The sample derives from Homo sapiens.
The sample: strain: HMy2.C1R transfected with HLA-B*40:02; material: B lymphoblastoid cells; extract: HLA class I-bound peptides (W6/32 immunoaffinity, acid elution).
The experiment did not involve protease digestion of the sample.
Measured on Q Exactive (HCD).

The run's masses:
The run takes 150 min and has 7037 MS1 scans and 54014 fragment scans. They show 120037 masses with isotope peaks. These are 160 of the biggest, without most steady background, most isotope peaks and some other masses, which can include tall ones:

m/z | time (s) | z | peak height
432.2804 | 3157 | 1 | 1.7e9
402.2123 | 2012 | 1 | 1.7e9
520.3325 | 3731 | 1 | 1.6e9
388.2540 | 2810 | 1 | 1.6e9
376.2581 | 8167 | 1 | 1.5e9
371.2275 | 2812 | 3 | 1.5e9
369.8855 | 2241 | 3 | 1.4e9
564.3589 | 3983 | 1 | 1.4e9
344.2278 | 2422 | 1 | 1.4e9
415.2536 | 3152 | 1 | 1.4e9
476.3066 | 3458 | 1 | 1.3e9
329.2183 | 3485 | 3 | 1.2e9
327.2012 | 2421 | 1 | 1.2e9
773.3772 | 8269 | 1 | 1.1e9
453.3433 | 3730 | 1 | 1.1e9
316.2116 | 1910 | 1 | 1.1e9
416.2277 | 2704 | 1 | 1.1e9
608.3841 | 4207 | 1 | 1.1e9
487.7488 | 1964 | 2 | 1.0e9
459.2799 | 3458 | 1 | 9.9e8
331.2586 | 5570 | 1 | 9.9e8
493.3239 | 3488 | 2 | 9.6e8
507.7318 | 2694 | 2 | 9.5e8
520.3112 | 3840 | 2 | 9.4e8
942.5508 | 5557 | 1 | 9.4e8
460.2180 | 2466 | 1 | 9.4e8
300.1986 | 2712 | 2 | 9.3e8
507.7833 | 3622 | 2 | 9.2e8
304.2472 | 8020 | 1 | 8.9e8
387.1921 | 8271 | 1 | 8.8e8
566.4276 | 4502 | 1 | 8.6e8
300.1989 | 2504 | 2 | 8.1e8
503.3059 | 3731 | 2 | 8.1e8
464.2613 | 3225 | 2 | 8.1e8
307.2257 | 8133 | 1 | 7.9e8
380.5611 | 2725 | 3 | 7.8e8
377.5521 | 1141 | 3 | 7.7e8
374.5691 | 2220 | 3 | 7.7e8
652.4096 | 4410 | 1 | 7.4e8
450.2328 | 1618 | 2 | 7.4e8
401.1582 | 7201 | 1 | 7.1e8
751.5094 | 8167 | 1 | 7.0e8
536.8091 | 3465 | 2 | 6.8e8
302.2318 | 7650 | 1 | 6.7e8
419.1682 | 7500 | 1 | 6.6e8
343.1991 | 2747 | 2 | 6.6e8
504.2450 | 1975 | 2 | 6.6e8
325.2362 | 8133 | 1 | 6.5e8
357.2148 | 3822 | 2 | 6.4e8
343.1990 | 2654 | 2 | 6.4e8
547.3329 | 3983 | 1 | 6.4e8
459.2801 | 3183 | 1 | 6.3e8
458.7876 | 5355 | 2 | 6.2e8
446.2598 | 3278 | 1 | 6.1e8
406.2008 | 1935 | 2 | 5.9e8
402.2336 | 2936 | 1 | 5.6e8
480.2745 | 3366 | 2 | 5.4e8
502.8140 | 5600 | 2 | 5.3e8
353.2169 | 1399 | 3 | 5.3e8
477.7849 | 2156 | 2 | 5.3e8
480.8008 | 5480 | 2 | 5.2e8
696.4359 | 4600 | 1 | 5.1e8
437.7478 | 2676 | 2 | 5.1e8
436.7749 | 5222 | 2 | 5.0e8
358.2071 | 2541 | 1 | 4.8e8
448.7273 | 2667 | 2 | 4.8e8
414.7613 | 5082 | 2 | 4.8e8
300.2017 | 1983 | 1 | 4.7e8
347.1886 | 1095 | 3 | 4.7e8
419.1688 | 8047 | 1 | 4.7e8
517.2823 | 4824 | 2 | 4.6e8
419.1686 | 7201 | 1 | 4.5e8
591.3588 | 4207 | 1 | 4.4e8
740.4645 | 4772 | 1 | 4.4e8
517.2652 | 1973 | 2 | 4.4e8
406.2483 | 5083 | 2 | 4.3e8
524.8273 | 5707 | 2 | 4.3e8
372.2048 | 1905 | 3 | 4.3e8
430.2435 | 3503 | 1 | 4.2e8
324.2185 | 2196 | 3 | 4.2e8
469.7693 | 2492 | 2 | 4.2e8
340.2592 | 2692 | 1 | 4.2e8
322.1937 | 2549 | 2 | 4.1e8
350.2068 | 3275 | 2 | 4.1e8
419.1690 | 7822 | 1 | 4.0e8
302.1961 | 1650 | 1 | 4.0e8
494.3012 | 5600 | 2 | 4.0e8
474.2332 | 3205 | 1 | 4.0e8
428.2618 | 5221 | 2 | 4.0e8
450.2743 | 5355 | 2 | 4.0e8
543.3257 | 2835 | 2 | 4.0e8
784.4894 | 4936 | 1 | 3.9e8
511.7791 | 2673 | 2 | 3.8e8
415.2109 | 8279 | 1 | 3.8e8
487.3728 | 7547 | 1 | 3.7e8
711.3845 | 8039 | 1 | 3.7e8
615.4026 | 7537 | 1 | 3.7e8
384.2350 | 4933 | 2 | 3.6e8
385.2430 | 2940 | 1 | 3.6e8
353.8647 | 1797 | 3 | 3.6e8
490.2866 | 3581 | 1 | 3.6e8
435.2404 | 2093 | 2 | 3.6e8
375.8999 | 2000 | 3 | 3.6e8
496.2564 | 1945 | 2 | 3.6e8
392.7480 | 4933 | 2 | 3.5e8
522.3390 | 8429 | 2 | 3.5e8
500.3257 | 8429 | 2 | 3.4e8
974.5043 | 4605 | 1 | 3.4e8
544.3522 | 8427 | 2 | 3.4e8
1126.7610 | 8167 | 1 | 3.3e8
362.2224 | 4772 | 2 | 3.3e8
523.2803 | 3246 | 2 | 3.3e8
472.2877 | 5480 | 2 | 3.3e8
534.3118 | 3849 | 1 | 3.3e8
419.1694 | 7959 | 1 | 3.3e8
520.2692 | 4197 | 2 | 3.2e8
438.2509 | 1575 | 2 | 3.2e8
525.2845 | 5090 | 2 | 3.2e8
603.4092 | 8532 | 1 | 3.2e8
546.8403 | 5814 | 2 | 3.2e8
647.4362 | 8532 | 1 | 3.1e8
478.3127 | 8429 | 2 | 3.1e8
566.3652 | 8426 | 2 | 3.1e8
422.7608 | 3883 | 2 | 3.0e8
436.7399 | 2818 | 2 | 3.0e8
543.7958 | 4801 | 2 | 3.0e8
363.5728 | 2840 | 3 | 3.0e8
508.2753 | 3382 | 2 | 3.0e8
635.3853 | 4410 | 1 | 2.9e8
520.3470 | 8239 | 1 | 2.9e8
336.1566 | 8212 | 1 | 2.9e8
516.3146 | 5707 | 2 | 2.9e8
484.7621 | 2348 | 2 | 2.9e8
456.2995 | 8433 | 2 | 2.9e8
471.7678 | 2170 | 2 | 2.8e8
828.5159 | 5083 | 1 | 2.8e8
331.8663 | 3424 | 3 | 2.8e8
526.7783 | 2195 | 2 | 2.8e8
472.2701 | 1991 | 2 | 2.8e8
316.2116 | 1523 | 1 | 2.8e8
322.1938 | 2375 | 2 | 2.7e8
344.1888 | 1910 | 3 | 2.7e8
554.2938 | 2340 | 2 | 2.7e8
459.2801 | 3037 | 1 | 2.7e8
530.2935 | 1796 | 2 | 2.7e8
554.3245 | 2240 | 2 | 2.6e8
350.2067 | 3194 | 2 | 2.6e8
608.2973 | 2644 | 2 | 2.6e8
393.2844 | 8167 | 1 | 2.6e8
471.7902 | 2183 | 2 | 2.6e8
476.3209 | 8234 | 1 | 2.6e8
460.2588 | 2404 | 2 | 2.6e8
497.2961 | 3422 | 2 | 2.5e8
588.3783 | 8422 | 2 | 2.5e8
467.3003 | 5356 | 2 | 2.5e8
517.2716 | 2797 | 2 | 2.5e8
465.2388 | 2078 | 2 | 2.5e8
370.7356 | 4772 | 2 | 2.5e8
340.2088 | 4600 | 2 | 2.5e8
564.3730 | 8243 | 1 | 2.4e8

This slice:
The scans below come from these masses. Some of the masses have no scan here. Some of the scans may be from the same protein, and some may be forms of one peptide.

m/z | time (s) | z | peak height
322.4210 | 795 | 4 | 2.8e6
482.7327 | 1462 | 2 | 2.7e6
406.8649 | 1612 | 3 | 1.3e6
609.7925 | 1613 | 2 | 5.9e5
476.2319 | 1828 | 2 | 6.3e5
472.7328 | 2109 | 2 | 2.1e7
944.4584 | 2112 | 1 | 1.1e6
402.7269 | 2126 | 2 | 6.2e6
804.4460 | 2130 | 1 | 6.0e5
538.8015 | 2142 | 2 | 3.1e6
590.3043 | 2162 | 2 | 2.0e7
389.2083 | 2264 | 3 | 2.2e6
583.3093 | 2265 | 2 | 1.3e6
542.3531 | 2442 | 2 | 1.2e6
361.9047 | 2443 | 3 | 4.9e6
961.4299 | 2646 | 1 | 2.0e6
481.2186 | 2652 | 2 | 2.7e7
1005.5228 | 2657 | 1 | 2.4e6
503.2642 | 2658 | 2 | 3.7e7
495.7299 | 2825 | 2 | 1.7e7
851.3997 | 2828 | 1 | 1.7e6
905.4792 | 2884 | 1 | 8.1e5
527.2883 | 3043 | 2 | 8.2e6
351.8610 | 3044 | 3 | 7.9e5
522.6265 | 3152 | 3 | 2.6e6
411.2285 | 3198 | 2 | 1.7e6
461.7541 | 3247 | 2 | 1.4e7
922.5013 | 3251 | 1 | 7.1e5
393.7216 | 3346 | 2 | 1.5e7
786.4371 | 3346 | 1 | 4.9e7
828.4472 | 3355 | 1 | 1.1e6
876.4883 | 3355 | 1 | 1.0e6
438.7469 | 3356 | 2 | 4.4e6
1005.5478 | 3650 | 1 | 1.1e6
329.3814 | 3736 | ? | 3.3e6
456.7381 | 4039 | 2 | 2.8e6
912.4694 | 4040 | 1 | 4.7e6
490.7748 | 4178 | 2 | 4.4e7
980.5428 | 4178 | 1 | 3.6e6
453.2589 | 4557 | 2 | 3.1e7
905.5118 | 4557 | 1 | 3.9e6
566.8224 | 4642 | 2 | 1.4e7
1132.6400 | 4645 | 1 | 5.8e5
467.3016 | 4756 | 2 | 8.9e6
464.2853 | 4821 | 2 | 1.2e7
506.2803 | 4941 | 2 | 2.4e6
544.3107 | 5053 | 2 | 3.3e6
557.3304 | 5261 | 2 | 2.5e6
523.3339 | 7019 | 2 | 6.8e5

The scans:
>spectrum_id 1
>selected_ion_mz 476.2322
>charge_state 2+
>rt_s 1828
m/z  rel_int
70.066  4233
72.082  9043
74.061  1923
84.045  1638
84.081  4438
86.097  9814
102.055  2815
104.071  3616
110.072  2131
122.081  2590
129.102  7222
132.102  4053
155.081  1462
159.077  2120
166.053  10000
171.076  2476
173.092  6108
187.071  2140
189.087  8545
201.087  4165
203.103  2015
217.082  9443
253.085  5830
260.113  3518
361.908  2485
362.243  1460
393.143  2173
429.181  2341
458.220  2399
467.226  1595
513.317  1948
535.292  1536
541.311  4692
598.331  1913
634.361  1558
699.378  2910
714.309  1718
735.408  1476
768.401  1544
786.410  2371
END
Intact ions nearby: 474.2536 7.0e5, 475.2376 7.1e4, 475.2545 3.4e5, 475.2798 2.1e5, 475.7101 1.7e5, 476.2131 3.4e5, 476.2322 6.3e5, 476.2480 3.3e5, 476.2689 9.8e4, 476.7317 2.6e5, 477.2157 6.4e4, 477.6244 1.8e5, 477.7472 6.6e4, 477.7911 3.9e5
Possible peptides:
1) RDLGVGTSM(+15.99) | very strong, 99%
Protein: Fanconi anemia group E protein (FANCE, Q9HB96)
Fragment matches:
imm(V)	72.082
imm(T)	74.061
imm(L/I)	86.097
y1-CH4SO	102.055
y1	166.053
y2-CH4SO	189.087
y2	253.085
y4-H2O	393.143
prec-H2O++	467.226
a5	513.317
b5	541.311
b6	598.331
b7	699.378
b8-H2O	768.401
b8	786.410

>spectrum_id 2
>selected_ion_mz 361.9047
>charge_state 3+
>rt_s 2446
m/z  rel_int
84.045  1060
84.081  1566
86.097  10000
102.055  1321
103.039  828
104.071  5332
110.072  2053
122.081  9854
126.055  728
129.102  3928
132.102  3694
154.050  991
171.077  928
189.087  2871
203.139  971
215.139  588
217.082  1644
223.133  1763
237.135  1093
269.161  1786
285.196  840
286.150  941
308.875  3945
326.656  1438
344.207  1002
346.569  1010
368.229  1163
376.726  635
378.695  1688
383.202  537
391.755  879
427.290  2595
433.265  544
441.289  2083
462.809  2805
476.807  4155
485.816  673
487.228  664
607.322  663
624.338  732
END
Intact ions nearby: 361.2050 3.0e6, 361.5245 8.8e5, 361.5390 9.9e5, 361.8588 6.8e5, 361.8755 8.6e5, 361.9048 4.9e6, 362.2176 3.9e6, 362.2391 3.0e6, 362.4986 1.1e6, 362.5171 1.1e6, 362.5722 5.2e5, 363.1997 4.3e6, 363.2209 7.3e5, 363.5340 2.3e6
Possible peptides:
1) REVRKLVAL | strong, 85%
Protein: Tumor necrosis factor alpha-induced protein 3 (TNFAIP3, P21580)
Fragment matches:
imm(E-H2O)	84.045
imm(K-NH3)	84.081
imm(L/I)	86.097
imm(E)	102.055
y1	132.102
y2	203.139
b2	286.150
b6++	391.755
b7++	441.289
b8++	476.807

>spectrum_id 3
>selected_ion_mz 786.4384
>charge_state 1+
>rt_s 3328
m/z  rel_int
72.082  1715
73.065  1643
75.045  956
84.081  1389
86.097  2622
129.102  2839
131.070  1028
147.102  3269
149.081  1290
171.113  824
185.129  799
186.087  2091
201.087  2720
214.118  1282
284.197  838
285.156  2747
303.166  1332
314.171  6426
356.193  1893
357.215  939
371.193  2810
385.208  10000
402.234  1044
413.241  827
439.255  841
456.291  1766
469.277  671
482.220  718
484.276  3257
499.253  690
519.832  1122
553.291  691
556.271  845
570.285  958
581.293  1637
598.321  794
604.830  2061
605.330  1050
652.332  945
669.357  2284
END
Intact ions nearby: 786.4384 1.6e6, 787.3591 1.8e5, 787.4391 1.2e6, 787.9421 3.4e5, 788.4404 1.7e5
Possible peptides:
1) AEIAVNAV | very strong, 99%
Protein: T-complex protein 1 subunit epsilon (CCT5, P48643)
Fragment matches:
imm(V)	72.082
imm(L/I)	86.097
y2-H2O	171.113
int(IA)	185.129
int(NA)	186.087
b2	201.087
int(VN)	214.118
int(IAV)	284.197
y3-H2O	285.156
y3	303.166
b3	314.171
int(AVNA)	356.193
a4	357.215
b4	385.208
y4	402.234
int(EIAV)	413.241
b5	484.276
b6-NH3	581.293
b6	598.321
b7-NH3	652.332
b7	669.357

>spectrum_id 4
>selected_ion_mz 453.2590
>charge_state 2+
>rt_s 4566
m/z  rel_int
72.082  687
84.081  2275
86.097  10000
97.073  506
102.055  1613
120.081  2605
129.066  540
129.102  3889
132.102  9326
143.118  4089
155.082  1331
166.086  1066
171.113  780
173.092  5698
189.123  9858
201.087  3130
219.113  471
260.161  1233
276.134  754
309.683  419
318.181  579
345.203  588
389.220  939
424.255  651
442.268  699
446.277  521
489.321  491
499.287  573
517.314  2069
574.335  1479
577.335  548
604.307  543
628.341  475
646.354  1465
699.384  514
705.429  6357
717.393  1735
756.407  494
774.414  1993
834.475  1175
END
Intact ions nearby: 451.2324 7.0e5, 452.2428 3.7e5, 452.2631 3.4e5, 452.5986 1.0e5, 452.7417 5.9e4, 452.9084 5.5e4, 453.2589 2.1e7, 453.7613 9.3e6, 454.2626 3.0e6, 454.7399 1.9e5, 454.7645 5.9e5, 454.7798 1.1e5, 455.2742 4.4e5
Possible peptides:
1) AEKLGFAGL | very strong, 99%
Protein: T-complex protein 1 subunit epsilon (CCT5, P48643)
Fragment matches:
imm(K-NH3)	84.081
imm(L/I)	86.097
imm(E)	102.055
imm(F)	120.081
int(AG)	129.066
y1	132.102
y2-H2O	171.113
a2	173.092
y2	189.123
b2	201.087
int(FA)	219.113
y3	260.161
int(GFA)	276.134
int(LGF)	318.181
y4-H2O	389.220
b4-H2O	424.255
b4	442.268
int(KLGF)	446.277
b5	499.287
y6	577.335
b6-H2O	628.341
b6	646.354
b7-H2O	699.384
y7	705.429
b7	717.393
b8-H2O	756.407
b8	774.414
y8	834.475

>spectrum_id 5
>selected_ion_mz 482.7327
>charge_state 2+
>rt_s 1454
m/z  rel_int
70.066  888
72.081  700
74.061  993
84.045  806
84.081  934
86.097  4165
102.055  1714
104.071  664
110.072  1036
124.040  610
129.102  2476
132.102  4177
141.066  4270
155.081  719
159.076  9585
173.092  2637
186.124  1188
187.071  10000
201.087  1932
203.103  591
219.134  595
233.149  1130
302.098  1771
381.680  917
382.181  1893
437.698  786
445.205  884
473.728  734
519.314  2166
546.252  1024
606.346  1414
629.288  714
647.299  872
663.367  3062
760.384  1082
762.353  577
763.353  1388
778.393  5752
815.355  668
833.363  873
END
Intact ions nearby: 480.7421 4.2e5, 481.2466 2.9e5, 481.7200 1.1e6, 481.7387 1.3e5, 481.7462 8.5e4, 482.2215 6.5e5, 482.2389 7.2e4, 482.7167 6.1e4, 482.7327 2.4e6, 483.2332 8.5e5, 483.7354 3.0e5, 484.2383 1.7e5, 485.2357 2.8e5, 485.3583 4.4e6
Possible peptides:
1) GEDGSGKTTL | very strong, 99%
Protein: Cytoplasmic dynein 1 light intermediate chain 2 (DYNC1LI2, O43237)
Fragment matches:
imm(T)	74.061
imm(E-H2O)	84.045
imm(K-NH3)	84.081
imm(L/I)	86.097
imm(E)	102.055
y1	132.102
a2	159.076
int(GK)	186.124
b2	187.071
int(TT)	203.103
y2	233.149
b3	302.098
prec-H2O++	473.728
y5	519.314
y6	606.346
y7	663.367
y8-H2O	760.384
y8	778.393
b9-H2O	815.355
b9	833.363

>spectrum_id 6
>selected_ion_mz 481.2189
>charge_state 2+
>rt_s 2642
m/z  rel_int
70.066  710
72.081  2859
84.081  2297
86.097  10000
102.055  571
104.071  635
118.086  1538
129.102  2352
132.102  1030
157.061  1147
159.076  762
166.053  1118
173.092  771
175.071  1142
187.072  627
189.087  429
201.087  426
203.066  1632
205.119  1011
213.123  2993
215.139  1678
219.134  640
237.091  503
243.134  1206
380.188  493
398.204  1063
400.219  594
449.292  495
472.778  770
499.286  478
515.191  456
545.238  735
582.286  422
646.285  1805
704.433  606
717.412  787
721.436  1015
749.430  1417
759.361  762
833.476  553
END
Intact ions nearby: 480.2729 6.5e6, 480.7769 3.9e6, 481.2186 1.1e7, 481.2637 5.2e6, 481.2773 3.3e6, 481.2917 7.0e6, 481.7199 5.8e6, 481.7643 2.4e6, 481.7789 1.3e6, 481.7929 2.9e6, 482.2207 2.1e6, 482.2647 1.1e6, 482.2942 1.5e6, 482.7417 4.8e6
Possible peptides:
1) SDLTM(+15.99)HEL | very strong, 99%
Protein: Transcription elongation factor SPT5 (SUPT5H, O00267)
Fragment matches:
imm(L/I)	86.097
imm(E)	102.055
y1	132.102
a2	175.071
b2	203.066
y2-H2O	243.134
y6++	380.188
y3	398.204
int(TM(+15.99)HE)	515.191
y4	545.238
y5-CH4SO	582.286
y5	646.285

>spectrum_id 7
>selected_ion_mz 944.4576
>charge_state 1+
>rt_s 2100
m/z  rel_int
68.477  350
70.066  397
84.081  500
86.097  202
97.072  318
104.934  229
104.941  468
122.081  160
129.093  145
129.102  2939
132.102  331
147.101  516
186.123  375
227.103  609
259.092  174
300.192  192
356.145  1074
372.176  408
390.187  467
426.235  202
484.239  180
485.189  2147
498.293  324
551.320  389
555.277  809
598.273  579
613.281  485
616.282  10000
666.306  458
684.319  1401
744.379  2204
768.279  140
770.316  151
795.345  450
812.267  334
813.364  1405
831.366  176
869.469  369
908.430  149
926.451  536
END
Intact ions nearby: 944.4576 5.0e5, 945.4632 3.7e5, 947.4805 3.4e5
Possible peptides:
1) AEKPEEEL | very strong, 99%
Protein: Mitochondrial import receptor subunit TOM22 homolog (TOMM22, Q9NS69)
Fragment matches:
imm(P)	70.066
imm(K-NH3)	84.081
imm(L/I)	86.097
y1	132.102
int(PE)	227.103
int(EE)	259.092
int(PEE)	356.145
y3-H2O	372.176
y3	390.187
b4	426.235
int(EKPE)	484.239
int(PEEE)	485.189
b5	555.277
y5-H2O	598.273
y5	616.282
b6-H2O	666.306
b6	684.319
y6	744.379
b7-H2O	795.345
b7	813.364
prec-H2O	926.451

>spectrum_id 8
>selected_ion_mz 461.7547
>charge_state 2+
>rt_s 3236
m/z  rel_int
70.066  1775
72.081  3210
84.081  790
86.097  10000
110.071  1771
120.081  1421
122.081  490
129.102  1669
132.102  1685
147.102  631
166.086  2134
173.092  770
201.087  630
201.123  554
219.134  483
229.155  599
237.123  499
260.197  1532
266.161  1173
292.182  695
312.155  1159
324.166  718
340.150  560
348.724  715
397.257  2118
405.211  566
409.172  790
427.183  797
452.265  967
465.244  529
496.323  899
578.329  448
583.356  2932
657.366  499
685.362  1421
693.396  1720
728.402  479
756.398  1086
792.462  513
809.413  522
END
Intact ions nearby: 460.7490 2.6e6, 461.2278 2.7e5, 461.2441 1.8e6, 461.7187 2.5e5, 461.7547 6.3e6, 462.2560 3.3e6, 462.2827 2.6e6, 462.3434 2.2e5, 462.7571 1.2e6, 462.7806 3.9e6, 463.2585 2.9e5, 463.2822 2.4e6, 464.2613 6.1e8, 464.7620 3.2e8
Possible peptides:
1) (-17.03)-QDISVHKL | very strong, 99%
Protein: U3 small nucleolar ribonucleoprotein protein MPP10 (MPHOSPH10, O00566)
Fragment matches:
imm(V)	72.081
imm(K-NH3)	84.081
imm(L/I)	86.097
imm(H)	110.071
y1	132.102
int(IS)	201.123
y2	260.197
int(HK)	266.161
y5++	292.182
a3	312.155
int(SVH)	324.166
b3	340.150
y6++	348.724
y3	397.257
b4-H2O	409.172
b4	427.183
y4	496.323
y5	583.356

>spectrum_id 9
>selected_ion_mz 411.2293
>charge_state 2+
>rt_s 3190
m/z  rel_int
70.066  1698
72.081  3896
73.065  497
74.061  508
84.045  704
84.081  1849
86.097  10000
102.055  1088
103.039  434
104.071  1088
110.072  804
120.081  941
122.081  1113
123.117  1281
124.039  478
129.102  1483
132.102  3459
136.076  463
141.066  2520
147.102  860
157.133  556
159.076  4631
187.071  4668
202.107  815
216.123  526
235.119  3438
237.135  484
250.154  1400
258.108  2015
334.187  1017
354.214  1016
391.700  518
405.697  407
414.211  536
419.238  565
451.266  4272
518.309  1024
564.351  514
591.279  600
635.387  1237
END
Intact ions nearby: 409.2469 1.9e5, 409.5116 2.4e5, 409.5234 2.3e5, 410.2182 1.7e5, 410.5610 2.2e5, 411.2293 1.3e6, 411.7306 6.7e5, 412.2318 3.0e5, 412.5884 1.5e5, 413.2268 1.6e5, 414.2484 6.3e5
Possible peptides:
1) GEALPHVV | strong, 90%
2) ADALYRL | very weak, 10%
Protein: Dynein axonemal assembly factor 5 (DNAAF5, Q86Y56)
Fragment matches, taking the likeliest candidate:
imm(P)	70.066
imm(V)	72.081
imm(E-H2O)	84.045
imm(L/I)	86.097
imm(E)	102.055
imm(H)	110.072
a2	159.076
b2	187.071
int(PH)	235.119
int(HV)	237.135
b3	258.108
int(PHV)	334.187
y3	354.214
int(ALPH)	419.238
y4	451.266
y5	564.351
y6	635.387

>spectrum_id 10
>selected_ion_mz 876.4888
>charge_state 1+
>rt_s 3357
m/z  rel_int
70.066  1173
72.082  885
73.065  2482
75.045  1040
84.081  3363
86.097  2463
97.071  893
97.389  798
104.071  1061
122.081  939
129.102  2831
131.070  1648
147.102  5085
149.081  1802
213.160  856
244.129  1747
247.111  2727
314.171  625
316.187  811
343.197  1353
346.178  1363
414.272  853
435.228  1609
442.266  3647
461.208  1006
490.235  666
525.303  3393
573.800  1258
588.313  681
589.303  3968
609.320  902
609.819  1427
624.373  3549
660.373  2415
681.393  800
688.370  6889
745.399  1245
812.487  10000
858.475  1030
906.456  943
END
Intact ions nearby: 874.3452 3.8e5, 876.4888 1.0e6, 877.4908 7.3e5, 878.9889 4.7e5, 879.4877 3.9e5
Possible peptides:
1) KDVVM(+15.99)VGL | very strong, 99%
Protein: Condensin-2 complex subunit G2 (NCAPG2, Q86XI2)
Fragment matches:
imm(V)	72.082
imm(K-NH3)	84.081
imm(L/I)	86.097
b2	244.129
int(DVV)	314.171
b3	343.197
int(VVM(+15.99))	346.178
a4	414.272
y4	435.228
b4	442.266
int(DVVM(+15.99))	461.208
b5-CH4SO	525.303
b5	589.303
b6-CH4SO	624.373
a6	660.373
b7-CH4SO	681.393
b6	688.370
b7	745.399
prec-CH4SO	812.487
prec-H2O	858.475

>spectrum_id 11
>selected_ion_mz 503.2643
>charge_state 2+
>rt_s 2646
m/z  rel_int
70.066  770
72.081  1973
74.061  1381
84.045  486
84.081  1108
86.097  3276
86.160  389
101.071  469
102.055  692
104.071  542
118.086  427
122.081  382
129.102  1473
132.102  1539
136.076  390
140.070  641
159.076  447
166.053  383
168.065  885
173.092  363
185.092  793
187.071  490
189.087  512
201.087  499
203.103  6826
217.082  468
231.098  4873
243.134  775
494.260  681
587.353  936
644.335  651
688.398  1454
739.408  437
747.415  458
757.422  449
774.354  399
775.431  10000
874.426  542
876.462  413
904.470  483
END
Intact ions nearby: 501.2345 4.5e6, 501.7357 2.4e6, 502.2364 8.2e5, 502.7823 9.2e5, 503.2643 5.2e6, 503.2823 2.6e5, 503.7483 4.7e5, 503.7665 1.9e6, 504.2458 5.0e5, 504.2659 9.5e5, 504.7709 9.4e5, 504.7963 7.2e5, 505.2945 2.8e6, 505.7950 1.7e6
Possible peptides:
1) TESTARVEL | very strong, 99%
Protein: Transcription elongation factor SPT5 (SUPT5H, O00267)
Fragment matches:
imm(V)	72.081
a1	74.061
imm(E-H2O)	84.045
imm(L/I)	86.097
imm(E)	102.055
y1	132.102
int(TA)	173.092
int(ST)	189.087
a2	203.103
int(ES)	217.082
b2	231.098
y2-H2O	243.134
prec-H2O++	494.260
y5	587.353
y6	688.398
y7-H2O	757.422
y7	775.431
b8	874.426
y8	904.470

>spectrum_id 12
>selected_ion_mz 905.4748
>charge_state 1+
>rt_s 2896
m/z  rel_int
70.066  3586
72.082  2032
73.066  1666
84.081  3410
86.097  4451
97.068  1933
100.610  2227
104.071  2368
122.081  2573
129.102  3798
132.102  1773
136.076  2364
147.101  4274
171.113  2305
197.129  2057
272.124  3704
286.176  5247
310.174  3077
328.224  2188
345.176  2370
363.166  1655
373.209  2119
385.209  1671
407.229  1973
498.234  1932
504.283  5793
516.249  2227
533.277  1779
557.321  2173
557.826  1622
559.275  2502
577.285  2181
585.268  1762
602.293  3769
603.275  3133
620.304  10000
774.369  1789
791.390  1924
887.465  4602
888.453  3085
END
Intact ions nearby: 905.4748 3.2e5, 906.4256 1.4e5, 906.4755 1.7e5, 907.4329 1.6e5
Possible peptides:
1) KEFQSPGL | strong, 90%
Protein: Small integral membrane protein 8 (SMIM8, Q96KF7)
Fragment matches:
imm(P)	70.066
imm(K-NH3)	84.081
imm(L/I)	86.097
y1	132.102
y2-H2O	171.113
y3	286.176
int(FQS)	363.166
y4	373.209
b4-NH3	516.249
b4	533.277
b5-H2O	602.293
b5-NH3	603.275
b5	620.304
b7	774.369
prec-H2O	887.465
prec-NH3	888.453

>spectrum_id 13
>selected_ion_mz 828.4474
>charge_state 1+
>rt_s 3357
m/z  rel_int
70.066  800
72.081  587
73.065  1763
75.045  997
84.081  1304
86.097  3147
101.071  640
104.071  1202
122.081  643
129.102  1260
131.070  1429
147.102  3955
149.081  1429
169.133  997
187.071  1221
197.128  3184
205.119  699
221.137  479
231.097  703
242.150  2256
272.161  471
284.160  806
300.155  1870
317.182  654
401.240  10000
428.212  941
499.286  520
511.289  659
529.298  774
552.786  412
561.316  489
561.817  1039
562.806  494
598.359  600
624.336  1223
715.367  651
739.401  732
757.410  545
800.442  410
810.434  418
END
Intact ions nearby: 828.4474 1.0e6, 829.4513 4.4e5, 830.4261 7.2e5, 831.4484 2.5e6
Possible peptides:
1) GEIQPVSV | very strong, 98%
Protein: 10 kDa heat shock protein, mitochondrial (HSPE1, P61604)
Fragment matches:
imm(P)	70.066
imm(V)	72.081
imm(L/I)	86.097
imm(Q)	101.071
int(PV-CO)	169.133
b2	187.071
int(PV)	197.128
y2	205.119
int(IQ)	242.150
a3	272.161
int(PVS)	284.160
b3	300.155
y4	401.240
b4	428.212
y5-H2O	511.289
y5	529.298
b6	624.336
prec-H2O	810.434

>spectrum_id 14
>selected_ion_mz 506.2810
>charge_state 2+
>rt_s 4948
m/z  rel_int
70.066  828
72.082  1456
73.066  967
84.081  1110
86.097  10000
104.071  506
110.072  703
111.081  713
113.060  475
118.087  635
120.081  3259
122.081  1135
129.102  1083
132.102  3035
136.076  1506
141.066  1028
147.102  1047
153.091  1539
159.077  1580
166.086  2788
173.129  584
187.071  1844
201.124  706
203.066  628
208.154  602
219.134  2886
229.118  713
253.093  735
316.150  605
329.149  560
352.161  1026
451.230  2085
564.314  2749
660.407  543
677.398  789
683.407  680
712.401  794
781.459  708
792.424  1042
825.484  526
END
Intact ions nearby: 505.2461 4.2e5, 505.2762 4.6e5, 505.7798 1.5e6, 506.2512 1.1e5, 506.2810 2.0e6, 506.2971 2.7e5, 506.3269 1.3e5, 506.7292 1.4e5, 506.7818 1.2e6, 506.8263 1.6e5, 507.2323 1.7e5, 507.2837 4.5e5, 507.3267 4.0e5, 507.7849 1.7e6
Possible peptides:
1) GELAKLAYF | very strong, 99%
Protein: N-alpha-acetyltransferase 50 (NAA50, Q9GZZ1)
Fragment matches:
imm(K-NH3)	84.081
imm(L/I)	86.097
imm(F)	120.081
imm(Y)	136.076
a2	159.077
y1	166.086
b2	187.071
y2	329.149
b7	683.407
y6	712.401
y7	825.484

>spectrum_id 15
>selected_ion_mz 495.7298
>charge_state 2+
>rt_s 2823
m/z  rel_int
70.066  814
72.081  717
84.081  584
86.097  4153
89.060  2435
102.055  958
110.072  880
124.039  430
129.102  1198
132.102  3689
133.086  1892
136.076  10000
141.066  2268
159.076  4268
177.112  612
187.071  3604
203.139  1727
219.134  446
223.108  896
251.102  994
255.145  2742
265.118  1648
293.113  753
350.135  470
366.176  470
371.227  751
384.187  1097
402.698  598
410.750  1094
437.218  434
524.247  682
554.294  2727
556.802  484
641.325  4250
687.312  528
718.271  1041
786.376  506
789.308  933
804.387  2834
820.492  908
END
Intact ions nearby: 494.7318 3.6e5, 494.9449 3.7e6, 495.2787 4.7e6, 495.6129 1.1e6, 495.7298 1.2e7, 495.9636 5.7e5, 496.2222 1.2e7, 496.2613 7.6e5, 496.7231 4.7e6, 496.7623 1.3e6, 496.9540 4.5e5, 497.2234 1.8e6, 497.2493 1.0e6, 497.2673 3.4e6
Possible peptides:
1) GEYSGIEHV | very strong, 99%
Protein: Isocitrate dehydrogenase [NAD] subunit alpha, mitochondrial (IDH3A, P50213)
Fragment matches:
imm(V)	72.081
imm(L/I)	86.097
imm(E)	102.055
imm(H)	110.072
imm(Y)	136.076
a2	159.076
b2	187.071
int(YS-CO)	223.108
int(YS)	251.102
y2	255.145
int(EY-CO)	265.118
int(EY)	293.113
b3	350.135
y3-H2O	366.176
y3	384.187
y7++	402.698
y5	554.294
y6	641.325
y7-H2O	786.376
y7	804.387

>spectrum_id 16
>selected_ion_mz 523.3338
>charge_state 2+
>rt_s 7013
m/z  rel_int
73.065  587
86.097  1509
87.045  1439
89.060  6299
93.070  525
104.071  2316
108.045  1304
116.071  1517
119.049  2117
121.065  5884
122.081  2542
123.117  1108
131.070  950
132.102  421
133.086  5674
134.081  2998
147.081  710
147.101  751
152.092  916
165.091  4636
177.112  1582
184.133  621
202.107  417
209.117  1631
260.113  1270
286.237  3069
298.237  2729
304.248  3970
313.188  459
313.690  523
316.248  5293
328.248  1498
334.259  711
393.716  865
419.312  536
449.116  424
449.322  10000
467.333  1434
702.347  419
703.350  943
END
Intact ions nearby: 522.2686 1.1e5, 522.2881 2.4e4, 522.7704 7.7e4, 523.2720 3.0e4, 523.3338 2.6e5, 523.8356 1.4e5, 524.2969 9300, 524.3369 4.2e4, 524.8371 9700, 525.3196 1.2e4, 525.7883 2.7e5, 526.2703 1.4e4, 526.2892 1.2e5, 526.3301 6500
Possible peptides: unassigned

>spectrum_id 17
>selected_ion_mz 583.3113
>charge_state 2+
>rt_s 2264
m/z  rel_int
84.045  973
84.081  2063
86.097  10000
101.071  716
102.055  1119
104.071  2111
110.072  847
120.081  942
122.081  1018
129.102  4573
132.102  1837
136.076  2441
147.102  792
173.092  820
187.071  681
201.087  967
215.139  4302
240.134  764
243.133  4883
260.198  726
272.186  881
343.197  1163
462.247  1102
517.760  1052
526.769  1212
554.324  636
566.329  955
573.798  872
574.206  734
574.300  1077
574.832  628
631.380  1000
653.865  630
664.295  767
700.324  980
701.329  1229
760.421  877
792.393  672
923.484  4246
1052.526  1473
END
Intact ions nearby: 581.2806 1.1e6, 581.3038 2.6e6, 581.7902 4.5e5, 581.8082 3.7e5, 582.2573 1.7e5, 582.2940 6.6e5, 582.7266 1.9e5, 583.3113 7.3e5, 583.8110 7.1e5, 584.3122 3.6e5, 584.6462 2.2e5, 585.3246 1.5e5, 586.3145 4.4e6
Possible peptides:
1) IEYENKEKL | very strong, 99%
Protein: Reticulon-4 (RTN4, Q9NQC3)
Fragment matches:
imm(E-H2O)	84.045
imm(K-NH3)	84.081
imm(L/I)	86.097
imm(E)	102.055
y1	132.102
imm(Y)	136.076
a2	215.139
b2	243.133
y2	260.198
y7++	462.247
b8++	517.760
y8++	526.769
prec-H2O++	574.300
y5	631.380
y6	760.421
y7	923.484
y8	1052.526

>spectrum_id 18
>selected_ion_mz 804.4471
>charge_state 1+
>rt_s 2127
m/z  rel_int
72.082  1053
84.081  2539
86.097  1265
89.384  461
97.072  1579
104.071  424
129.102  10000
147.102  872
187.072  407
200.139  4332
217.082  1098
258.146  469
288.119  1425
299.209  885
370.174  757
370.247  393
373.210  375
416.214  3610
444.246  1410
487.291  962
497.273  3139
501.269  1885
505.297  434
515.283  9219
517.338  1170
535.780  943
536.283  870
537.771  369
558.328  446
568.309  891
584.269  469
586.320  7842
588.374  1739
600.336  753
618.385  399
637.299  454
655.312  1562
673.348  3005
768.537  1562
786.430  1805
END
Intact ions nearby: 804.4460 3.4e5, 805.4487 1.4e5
Possible peptides:
1) SEAKVASL | very strong, 98%
Protein: Coiled-coil domain-containing protein 34 (CCDC34, Q96HJ3)
Fragment matches:
imm(V)	72.082
imm(K-NH3)	84.081
imm(L/I)	86.097
int(AK)	200.139
b2	217.082
int(VAS)	258.146
b3	288.119
int(AKV)	299.209
int(AKVA)	370.247
b4	416.214
a5	487.291
b5-H2O	497.273
b5	515.283
y5	517.338
a6	558.328
b6-H2O	568.309
b6	586.320
y6	588.374
b7	673.348
prec-H2O	786.430

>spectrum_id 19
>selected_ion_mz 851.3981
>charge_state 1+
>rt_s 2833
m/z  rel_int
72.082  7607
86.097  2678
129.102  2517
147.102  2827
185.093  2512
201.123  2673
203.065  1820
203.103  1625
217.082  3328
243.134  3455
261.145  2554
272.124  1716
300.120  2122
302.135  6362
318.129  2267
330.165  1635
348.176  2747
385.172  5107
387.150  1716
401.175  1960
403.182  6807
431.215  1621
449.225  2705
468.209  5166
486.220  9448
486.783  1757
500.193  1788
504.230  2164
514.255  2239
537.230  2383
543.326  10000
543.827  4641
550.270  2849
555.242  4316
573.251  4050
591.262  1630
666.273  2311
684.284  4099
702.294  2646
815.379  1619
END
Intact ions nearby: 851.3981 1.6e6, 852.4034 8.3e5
Possible peptides:
1) SDVTTSEL | very strong, 99%
Protein: Histone-binding protein RBBP7 (RBBP7, Q16576)
Fragment matches:
imm(V)	72.082
imm(L/I)	86.097
int(TT-H2O)	185.093
int(VT)	201.123
b2	203.065
int(TT)	203.103
int(SE)	217.082
y2-H2O	243.134
y2	261.145
int(TSE-H2O)	300.120
b3	302.135
int(TSE)	318.129
y3-H2O	330.165
y3	348.176
b4-H2O	385.172
b4	403.182
y4-H2O	431.215
y4	449.225
b5-H2O	486.220
b5	504.230
y5	550.270
b6-H2O	573.251
b6	591.262
b7-H2O	702.294

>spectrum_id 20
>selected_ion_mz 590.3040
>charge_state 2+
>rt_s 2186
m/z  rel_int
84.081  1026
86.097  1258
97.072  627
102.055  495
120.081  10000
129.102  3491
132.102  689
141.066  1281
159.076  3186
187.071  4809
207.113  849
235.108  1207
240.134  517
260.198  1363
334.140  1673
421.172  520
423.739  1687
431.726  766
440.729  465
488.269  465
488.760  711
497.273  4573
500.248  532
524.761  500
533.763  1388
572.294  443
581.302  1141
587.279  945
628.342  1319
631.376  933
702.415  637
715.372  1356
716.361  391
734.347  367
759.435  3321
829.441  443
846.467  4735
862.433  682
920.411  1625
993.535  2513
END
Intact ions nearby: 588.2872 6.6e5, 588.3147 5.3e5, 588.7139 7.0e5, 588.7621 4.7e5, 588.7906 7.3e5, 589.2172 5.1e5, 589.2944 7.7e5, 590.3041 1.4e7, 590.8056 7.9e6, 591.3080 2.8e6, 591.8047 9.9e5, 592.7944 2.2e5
Possible peptides:
1) GEFSGANKEKL | very strong, 99%
Protein: Thioredoxin (TXN, P10599)
Fragment matches:
imm(K-NH3)	84.081
imm(L/I)	86.097
imm(E)	102.055
imm(F)	120.081
y1	132.102
a2	159.076
b2	187.071
int(FS-CO)	207.113
int(FS)	235.108
y2	260.198
b3	334.140
b4	421.172
y8++	423.739
y9-H2O++	488.269
y9-NH3++	488.760
y9++	497.273
b10++	524.761
prec-H2O++	581.302
y5	631.376
y6	702.415
y7	759.435
y8-NH3	829.441
y8	846.467
b9	920.411
y9	993.535

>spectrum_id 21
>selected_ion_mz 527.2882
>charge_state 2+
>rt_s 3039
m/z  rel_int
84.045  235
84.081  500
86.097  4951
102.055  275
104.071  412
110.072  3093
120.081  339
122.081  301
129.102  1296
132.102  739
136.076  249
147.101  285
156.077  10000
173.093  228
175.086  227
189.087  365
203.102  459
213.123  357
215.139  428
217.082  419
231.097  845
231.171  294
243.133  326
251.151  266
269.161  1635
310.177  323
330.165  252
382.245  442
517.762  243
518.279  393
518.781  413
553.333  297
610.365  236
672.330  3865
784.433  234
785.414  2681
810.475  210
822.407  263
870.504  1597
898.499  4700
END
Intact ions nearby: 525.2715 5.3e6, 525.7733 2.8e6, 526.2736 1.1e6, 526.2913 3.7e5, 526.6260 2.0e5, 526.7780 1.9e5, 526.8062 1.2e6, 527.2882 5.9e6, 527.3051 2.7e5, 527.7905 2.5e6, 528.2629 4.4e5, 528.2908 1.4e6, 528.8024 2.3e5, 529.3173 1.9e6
Possible peptides:
1) REASIDILH | very strong, 99%
Protein: 26S proteasome non-ATPase regulatory subunit 11 (PSMD11, O00231)
Fragment matches:
imm(E-H2O)	84.045
imm(L/I)	86.097
imm(E)	102.055
imm(H)	110.072
y1	156.077
y2-H2O	251.151
y2	269.161
y3	382.245
prec-H2O++	518.279
prec-H2O++ iso1	518.781
b6	672.330
b7	785.414
a8	870.504
b8	898.499

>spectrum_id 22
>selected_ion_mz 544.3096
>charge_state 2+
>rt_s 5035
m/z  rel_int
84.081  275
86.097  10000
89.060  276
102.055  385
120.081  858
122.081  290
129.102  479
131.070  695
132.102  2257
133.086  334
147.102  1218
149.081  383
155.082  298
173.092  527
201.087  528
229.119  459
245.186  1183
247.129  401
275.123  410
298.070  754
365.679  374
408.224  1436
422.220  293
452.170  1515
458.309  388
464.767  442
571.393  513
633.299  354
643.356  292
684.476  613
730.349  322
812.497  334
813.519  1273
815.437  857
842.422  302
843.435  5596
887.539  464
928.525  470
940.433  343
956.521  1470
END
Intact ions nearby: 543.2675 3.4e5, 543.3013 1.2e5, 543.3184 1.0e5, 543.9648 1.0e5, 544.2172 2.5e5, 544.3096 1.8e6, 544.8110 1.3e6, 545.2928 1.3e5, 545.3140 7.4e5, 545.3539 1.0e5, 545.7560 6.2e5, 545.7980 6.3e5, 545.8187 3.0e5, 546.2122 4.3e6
Possible peptides:
1) AEFREPLIL | strong, 85%
Protein: E3 ubiquitin-protein ligase RNFT2 (RNFT2, Q96EX2)
Fragment matches:
imm(L/I)	86.097
imm(E)	102.055
imm(F)	120.081
y1	132.102
a2	173.092
b2	201.087
y2	245.186
b6++	365.679
b7++	422.220
b5	633.299
b6	730.349
a7	815.437
b7	843.435
y7	887.539
a8	928.525
b8	956.521

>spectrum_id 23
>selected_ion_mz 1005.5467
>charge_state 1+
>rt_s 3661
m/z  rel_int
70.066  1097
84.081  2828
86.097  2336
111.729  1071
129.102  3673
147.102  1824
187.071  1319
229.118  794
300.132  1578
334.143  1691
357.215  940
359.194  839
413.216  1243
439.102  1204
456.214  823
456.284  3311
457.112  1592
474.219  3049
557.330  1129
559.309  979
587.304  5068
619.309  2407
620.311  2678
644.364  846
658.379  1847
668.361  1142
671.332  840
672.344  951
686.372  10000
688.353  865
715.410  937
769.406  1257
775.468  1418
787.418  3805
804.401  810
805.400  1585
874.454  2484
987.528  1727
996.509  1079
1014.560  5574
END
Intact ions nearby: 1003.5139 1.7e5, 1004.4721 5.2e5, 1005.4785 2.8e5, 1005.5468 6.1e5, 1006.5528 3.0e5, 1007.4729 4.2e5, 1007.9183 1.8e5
Possible peptides:
1) TEKDLVTSL | very strong, 99%
Protein: Prolyl 4-hydroxylase subunit alpha-1 (P4HA1, P13674)
Fragment matches:
imm(K-NH3)	84.081
imm(L/I)	86.097
int(DL)	229.118
int(KDL)	357.215
b3	359.194
b4-H2O	456.214
int(KDLV)	456.284
b4	474.219
a5	559.309
b5	587.304
a6	658.379
b6-H2O	668.361
b6	686.372
b7-H2O	769.406
b7	787.418
b8	874.454
prec-H2O	987.528

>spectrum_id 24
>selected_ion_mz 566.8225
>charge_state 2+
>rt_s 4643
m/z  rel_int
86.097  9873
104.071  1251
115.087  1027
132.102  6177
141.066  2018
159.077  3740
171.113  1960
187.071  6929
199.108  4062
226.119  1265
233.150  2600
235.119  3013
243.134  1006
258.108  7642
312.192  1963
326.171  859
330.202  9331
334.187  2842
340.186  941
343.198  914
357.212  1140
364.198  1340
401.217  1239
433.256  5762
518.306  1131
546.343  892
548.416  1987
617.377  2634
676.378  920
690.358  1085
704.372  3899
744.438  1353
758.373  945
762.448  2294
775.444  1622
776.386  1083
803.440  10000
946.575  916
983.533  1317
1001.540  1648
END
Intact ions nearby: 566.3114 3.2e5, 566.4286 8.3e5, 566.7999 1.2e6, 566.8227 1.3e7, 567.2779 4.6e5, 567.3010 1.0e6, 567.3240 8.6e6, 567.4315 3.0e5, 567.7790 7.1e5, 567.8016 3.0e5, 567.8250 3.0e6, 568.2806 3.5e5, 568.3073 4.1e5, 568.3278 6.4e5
Against scan 9, the neutral mass is about 311.19 Da heavier. The peaks in common include scan 9's b2 and b3. Shifted by that mass: scan 9's y4 to 762.448 (y7 here), y6 to 946.575 (y9 here).
Possible peptides:
1) GEALPHVVPTL | very strong, 99%
Protein: Dynein axonemal assembly factor 5 (DNAAF5, Q86Y56)
Fragment matches:
imm(L/I)	86.097
y1	132.102
a2	159.077
int(PT-CO)	171.113
b2	187.071
int(PT)	199.108
y2	233.150
int(PH)	235.119
b3	258.108
y3-H2O	312.192
y3	330.202
int(PHV)	334.187
int(PHVV)	433.256
a7	676.378
b7	704.372
y7-H2O	744.438
y7	762.448
a8	775.444
b8	803.440
y9	946.575
b10-H2O	983.533
b10	1001.540

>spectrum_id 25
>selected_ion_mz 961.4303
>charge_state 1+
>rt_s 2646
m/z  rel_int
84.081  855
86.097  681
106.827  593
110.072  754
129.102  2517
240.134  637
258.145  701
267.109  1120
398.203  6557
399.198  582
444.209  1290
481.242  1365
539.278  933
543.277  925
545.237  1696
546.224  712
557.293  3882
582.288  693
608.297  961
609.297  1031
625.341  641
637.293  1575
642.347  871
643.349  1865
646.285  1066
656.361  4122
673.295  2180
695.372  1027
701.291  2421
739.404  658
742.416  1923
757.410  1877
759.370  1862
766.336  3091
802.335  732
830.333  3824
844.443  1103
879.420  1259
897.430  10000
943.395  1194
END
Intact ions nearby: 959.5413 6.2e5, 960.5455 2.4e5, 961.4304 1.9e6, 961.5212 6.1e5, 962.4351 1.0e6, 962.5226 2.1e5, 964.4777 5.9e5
The same neutral mass as scan 6, at another charge and at about the same time. The peaks in common include that scan's y3, y4 and y5.
Possible peptides:
1) SDLTM(+15.99)HEL | very strong, 99%
Protein: Transcription elongation factor SPT5 (SUPT5H, O00267)
Fragment matches:
imm(L/I)	86.097
imm(H)	110.072
y3	398.203
y4-CH4SO	481.242
y4	545.237
b5-H2O	546.224
y5-CH4SO	582.288
b6-CH4SO	637.293
y5	646.285
a6	673.295
y6-CH4SO	695.372
b6	701.291
y6	759.370
b7-CH4SO	766.336
a7	802.335
b7	830.333
prec-CH4SO	897.430

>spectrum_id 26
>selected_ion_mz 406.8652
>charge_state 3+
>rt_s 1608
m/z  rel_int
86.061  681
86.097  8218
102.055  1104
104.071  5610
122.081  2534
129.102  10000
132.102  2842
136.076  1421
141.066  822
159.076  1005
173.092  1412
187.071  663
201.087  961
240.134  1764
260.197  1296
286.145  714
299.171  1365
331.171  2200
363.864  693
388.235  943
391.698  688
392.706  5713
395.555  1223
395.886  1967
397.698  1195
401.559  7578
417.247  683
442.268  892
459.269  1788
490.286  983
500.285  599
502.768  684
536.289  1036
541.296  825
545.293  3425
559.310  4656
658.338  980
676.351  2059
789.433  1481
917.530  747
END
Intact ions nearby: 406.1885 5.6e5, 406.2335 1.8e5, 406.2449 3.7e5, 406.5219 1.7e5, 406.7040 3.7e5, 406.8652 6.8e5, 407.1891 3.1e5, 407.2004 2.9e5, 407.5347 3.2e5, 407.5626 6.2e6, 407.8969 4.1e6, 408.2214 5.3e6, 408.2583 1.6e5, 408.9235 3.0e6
Possible peptides:
1) GEKENPM(+15.99)REL | strong, 90%
Protein: Large ribosomal subunit protein uL5 (RPL11, P62913)
Fragment matches:
imm(L/I)	86.097
imm(E)	102.055
y1	132.102
a2	159.076
b2	187.071
y5-CH4SO++	299.171
y5++	331.171
y3	417.247
y4-CH4SO	500.285

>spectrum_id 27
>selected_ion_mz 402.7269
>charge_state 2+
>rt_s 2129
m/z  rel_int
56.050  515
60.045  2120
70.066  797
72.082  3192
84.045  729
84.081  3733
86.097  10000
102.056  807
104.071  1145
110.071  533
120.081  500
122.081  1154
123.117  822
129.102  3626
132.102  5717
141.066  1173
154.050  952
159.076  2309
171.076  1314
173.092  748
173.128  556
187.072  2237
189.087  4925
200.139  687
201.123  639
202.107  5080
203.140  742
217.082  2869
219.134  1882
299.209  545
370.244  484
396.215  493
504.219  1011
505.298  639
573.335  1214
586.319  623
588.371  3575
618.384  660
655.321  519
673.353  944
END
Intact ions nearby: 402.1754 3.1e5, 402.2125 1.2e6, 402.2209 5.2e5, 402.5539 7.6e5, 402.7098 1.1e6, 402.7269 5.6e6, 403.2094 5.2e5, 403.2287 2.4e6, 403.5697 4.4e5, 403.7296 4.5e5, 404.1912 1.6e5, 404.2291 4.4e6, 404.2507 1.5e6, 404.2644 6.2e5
Possible peptides:
1) TDKLQSI | weak, 40%
2) SEAKVASL | very weak, 20%
Fragment matches, taking the likeliest candidate:
imm(S)	60.045
imm(Q-NH3)	84.045
imm(K-NH3)	84.081
imm(L/I)	86.097
y1	132.102
a2	189.087
y2-H2O	201.123
b2	217.082
y2	219.134
int(KLQ)	370.244
b5	586.319
y5	588.371
b6	673.353

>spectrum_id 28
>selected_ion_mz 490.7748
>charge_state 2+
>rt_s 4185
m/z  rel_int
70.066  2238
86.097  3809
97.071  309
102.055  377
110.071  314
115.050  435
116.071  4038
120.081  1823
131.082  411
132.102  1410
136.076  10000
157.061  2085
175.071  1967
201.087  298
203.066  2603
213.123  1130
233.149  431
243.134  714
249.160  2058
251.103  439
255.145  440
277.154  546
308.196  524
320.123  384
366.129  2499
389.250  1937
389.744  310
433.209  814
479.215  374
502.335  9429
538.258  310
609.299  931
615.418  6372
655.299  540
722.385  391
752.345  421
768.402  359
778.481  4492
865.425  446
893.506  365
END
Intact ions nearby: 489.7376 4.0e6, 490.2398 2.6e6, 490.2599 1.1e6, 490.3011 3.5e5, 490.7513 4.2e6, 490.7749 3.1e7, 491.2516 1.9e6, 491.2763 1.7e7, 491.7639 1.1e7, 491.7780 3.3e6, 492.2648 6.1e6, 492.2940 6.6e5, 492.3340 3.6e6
Possible peptides:
1) SDYIIRTL | very strong, 99%
Protein: Tyrosine-protein phosphatase non-receptor type 22 (PTPN22, Q9Y2R2)
Fragment matches:
imm(L/I)	86.097
y1	132.102
imm(Y)	136.076
a2	175.071
b2	203.066
y2	233.149
int(YI-CO)	249.160
int(YI)	277.154
b3	366.129
y3	389.250
y6++	389.744
b4	479.215
y4	502.335
y5	615.418
y6	778.481
y7	893.506

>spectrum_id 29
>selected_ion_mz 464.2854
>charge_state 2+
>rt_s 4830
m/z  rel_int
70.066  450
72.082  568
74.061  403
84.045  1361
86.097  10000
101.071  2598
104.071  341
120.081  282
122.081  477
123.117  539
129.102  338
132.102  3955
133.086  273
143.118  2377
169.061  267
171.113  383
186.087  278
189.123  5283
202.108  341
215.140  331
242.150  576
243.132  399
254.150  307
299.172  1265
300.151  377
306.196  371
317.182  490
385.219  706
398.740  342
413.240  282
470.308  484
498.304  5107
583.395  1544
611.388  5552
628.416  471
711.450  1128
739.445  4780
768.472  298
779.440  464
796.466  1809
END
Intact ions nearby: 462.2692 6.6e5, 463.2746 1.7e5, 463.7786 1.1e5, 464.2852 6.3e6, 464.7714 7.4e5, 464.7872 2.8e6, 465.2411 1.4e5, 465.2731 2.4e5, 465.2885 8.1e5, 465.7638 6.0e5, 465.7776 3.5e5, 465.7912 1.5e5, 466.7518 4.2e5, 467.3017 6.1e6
Possible peptides:
1) LRDLIQGL | moderate, 80%
Fragment matches:
imm(Q-NH3)	84.045
imm(L/I)	86.097
imm(Q)	101.071
y1	132.102
y2-H2O	171.113
int(QG)	186.087
y2	189.123
int(IQ)	242.150
y3-H2O	299.172
b5++	306.196
y3	317.182
b3	385.219
b7++	398.740
y4-NH3	413.240
a4	470.308
b4	498.304
a5	583.395
b5	611.388
a6	711.450
b6	739.445
a7	768.472
b7-NH3	779.440
b7	796.466

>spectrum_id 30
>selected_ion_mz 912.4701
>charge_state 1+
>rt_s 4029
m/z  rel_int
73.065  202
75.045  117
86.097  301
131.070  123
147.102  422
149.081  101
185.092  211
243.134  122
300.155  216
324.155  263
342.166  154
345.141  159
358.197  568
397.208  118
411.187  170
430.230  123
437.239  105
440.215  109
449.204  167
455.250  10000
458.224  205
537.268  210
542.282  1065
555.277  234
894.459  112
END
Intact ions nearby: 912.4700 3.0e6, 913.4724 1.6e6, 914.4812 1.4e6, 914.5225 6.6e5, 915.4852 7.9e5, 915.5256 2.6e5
Possible peptides:
1) GEIASPPEL | strong, 95%
Protein: TIR domain-containing adapter molecule 1 (TICAM1, Q8IUC6)
Fragment matches:
imm(L/I)	86.097
int(SP)	185.092
y2-H2O	243.134
b3	300.155
int(PPE)	324.155
y3	358.197
int(SPPE)	411.187
a5	430.230
y4-H2O	437.239
b5-H2O	440.215
y4	455.250
b5	458.224
b6-H2O	537.268
y5	542.282
b6	555.277
prec-H2O	894.459

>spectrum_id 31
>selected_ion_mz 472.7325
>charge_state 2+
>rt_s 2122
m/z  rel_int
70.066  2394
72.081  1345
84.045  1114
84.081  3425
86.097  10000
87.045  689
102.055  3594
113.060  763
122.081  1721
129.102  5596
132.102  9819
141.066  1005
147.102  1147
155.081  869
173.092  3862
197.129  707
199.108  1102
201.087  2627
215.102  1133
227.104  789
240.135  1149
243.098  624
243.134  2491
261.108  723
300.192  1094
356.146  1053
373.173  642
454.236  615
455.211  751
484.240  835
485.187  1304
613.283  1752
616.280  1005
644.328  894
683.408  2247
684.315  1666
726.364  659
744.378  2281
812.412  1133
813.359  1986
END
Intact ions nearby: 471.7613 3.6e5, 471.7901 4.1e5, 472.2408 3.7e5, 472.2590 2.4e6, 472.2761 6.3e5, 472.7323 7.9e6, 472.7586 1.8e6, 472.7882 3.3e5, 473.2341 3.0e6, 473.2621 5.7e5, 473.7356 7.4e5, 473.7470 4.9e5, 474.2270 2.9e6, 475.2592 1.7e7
The same neutral mass as scan 7, in a different charge state and at about the same time. Recurring here: that scan's b6, b7, y1, y5 and y6.
Possible peptides:
1) AEKPEEEL | very strong, 98%
Protein: Mitochondrial import receptor subunit TOM22 homolog (TOMM22, Q9NS69)
Fragment matches:
imm(P)	70.066
imm(E-H2O)	84.045
imm(K-NH3)	84.081
imm(L/I)	86.097
imm(E)	102.055
y1	132.102
a2	173.092
int(PE-CO)	199.108
b2	201.087
int(PE)	227.104
y2-H2O	243.134
int(PEE)	356.146
int(EKPE)	484.240
int(PEEE)	485.187
y5	616.280
b6	684.315
y6-H2O	726.364
y6	744.378
b7	813.359

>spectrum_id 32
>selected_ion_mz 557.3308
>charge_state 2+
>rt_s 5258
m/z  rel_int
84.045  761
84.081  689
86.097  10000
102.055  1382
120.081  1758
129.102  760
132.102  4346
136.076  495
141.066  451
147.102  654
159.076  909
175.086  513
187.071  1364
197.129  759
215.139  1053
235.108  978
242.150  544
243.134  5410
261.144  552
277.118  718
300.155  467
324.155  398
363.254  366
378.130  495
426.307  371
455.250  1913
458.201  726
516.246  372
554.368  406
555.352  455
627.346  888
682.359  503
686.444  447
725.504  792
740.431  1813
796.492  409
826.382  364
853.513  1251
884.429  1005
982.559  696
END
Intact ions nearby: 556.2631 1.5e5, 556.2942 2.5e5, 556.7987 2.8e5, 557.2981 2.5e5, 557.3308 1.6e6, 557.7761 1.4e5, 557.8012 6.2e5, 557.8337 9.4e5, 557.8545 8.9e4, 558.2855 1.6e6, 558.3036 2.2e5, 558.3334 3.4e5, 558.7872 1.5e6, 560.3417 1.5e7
Possible peptides:
1) GELQKAILEL | very strong, 99%
Protein: DNA-dependent protein kinase catalytic subunit (PRKDC, P78527)
Fragment matches:
imm(E-H2O)	84.045
imm(K-NH3)	84.081
imm(L/I)	86.097
imm(E)	102.055
y1	132.102
a2	159.076
b2	187.071
int(LQ)	242.150
y2-H2O	243.134
y2	261.144
b3	300.155
int(KAIL)	426.307
b6	627.346
y6	686.444
b7	740.431
y7-H2O	796.492
b8	853.513
b9	982.559

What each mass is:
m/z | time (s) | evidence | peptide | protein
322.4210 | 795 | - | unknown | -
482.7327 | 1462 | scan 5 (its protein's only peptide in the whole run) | GEDGSGKTTL | DYNC1LI2 (rests on one peptide)
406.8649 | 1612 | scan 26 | GEKENPM(+15.99)REL | RPL11
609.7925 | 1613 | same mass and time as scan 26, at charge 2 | GEKENPM(+15.99)REL | RPL11
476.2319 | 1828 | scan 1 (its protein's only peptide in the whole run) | RDLGVGTSM(+15.99) | FANCE (rests on one peptide)
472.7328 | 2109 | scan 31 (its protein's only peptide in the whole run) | AEKPEEEL | TOMM22 (rests on one peptide)
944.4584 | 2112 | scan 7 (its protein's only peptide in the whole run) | AEKPEEEL | TOMM22 (rests on one peptide)
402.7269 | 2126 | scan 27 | TDKLQSI (only a guess) | -
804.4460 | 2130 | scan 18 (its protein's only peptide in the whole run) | SEAKVASL | CCDC34 (rests on one peptide)
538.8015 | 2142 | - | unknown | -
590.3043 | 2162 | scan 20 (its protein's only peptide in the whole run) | GEFSGANKEKL | TXN (rests on one peptide)
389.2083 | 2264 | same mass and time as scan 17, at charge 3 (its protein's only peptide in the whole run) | IEYENKEKL | RTN4 (rests on one peptide)
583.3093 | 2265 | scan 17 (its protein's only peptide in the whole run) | IEYENKEKL | RTN4 (rests on one peptide)
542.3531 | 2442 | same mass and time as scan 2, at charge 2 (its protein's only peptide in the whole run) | REVRKLVAL | TNFAIP3 (rests on one peptide)
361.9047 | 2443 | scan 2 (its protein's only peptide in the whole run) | REVRKLVAL | TNFAIP3 (rests on one peptide)
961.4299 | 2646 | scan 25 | SDLTM(+15.99)HEL | SUPT5H
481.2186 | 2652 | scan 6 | SDLTM(+15.99)HEL | SUPT5H
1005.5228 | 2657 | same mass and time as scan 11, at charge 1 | TESTARVEL | SUPT5H
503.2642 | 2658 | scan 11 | TESTARVEL | SUPT5H
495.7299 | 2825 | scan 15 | GEYSGIEHV | IDH3A
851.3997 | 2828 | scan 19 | SDVTTSEL | RBBP7
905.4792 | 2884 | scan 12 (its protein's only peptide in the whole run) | KEFQSPGL | SMIM8 (rests on one peptide)
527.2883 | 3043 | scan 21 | REASIDILH | PSMD11
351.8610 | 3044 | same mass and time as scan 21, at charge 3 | REASIDILH | PSMD11
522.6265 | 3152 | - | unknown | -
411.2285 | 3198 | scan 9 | GEALPHVV | DNAAF5
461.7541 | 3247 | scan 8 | (-17.03)-QDISVHKL | MPHOSPH10
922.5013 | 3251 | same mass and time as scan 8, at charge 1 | (-17.03)-QDISVHKL | MPHOSPH10
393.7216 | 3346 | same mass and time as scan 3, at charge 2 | AEIAVNAV | CCT5
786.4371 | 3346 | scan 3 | AEIAVNAV | CCT5
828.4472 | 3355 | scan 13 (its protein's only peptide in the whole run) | GEIQPVSV | HSPE1 (rests on one peptide)
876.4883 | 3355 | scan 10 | KDVVM(+15.99)VGL | NCAPG2
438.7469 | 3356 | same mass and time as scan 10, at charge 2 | KDVVM(+15.99)VGL | NCAPG2
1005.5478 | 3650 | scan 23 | TEKDLVTSL | P4HA1
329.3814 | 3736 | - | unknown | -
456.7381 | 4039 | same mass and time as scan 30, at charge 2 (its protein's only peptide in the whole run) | GEIASPPEL | TICAM1 (rests on one peptide)
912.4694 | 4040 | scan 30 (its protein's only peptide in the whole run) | GEIASPPEL | TICAM1 (rests on one peptide)
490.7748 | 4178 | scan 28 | SDYIIRTL | PTPN22
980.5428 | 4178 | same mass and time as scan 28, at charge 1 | SDYIIRTL | PTPN22
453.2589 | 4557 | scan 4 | AEKLGFAGL | CCT5
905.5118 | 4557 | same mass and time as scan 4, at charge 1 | AEKLGFAGL | CCT5
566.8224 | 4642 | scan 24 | GEALPHVVPTL | DNAAF5
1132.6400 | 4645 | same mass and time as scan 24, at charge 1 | GEALPHVVPTL | DNAAF5
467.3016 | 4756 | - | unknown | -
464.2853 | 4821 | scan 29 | LRDLIQGL (uncertain) | -
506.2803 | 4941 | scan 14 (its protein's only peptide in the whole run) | GELAKLAYF | NAA50 (rests on one peptide)
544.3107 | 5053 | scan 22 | AEFREPLIL | RNFT2
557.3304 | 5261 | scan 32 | GELQKAILEL | PRKDC
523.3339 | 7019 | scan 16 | unknown | -

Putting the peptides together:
- Scans 3 and 4: 2 peptides of T-complex protein 1 subunit epsilon (CCT5, P48643). These scans cover residues 186-193 and 350-358 of its 541 residues.
- Scans 6, 11 and 25: 2 peptides of Transcription elongation factor SPT5 (SUPT5H, O00267). These scans cover residues 504-511 and 728-736 of its 1087 residues.
- Scans 9 and 24: 2 peptides of Dynein axonemal assembly factor 5 (DNAAF5, Q86Y56). These scans cover residues 599-609 of its 855 residues.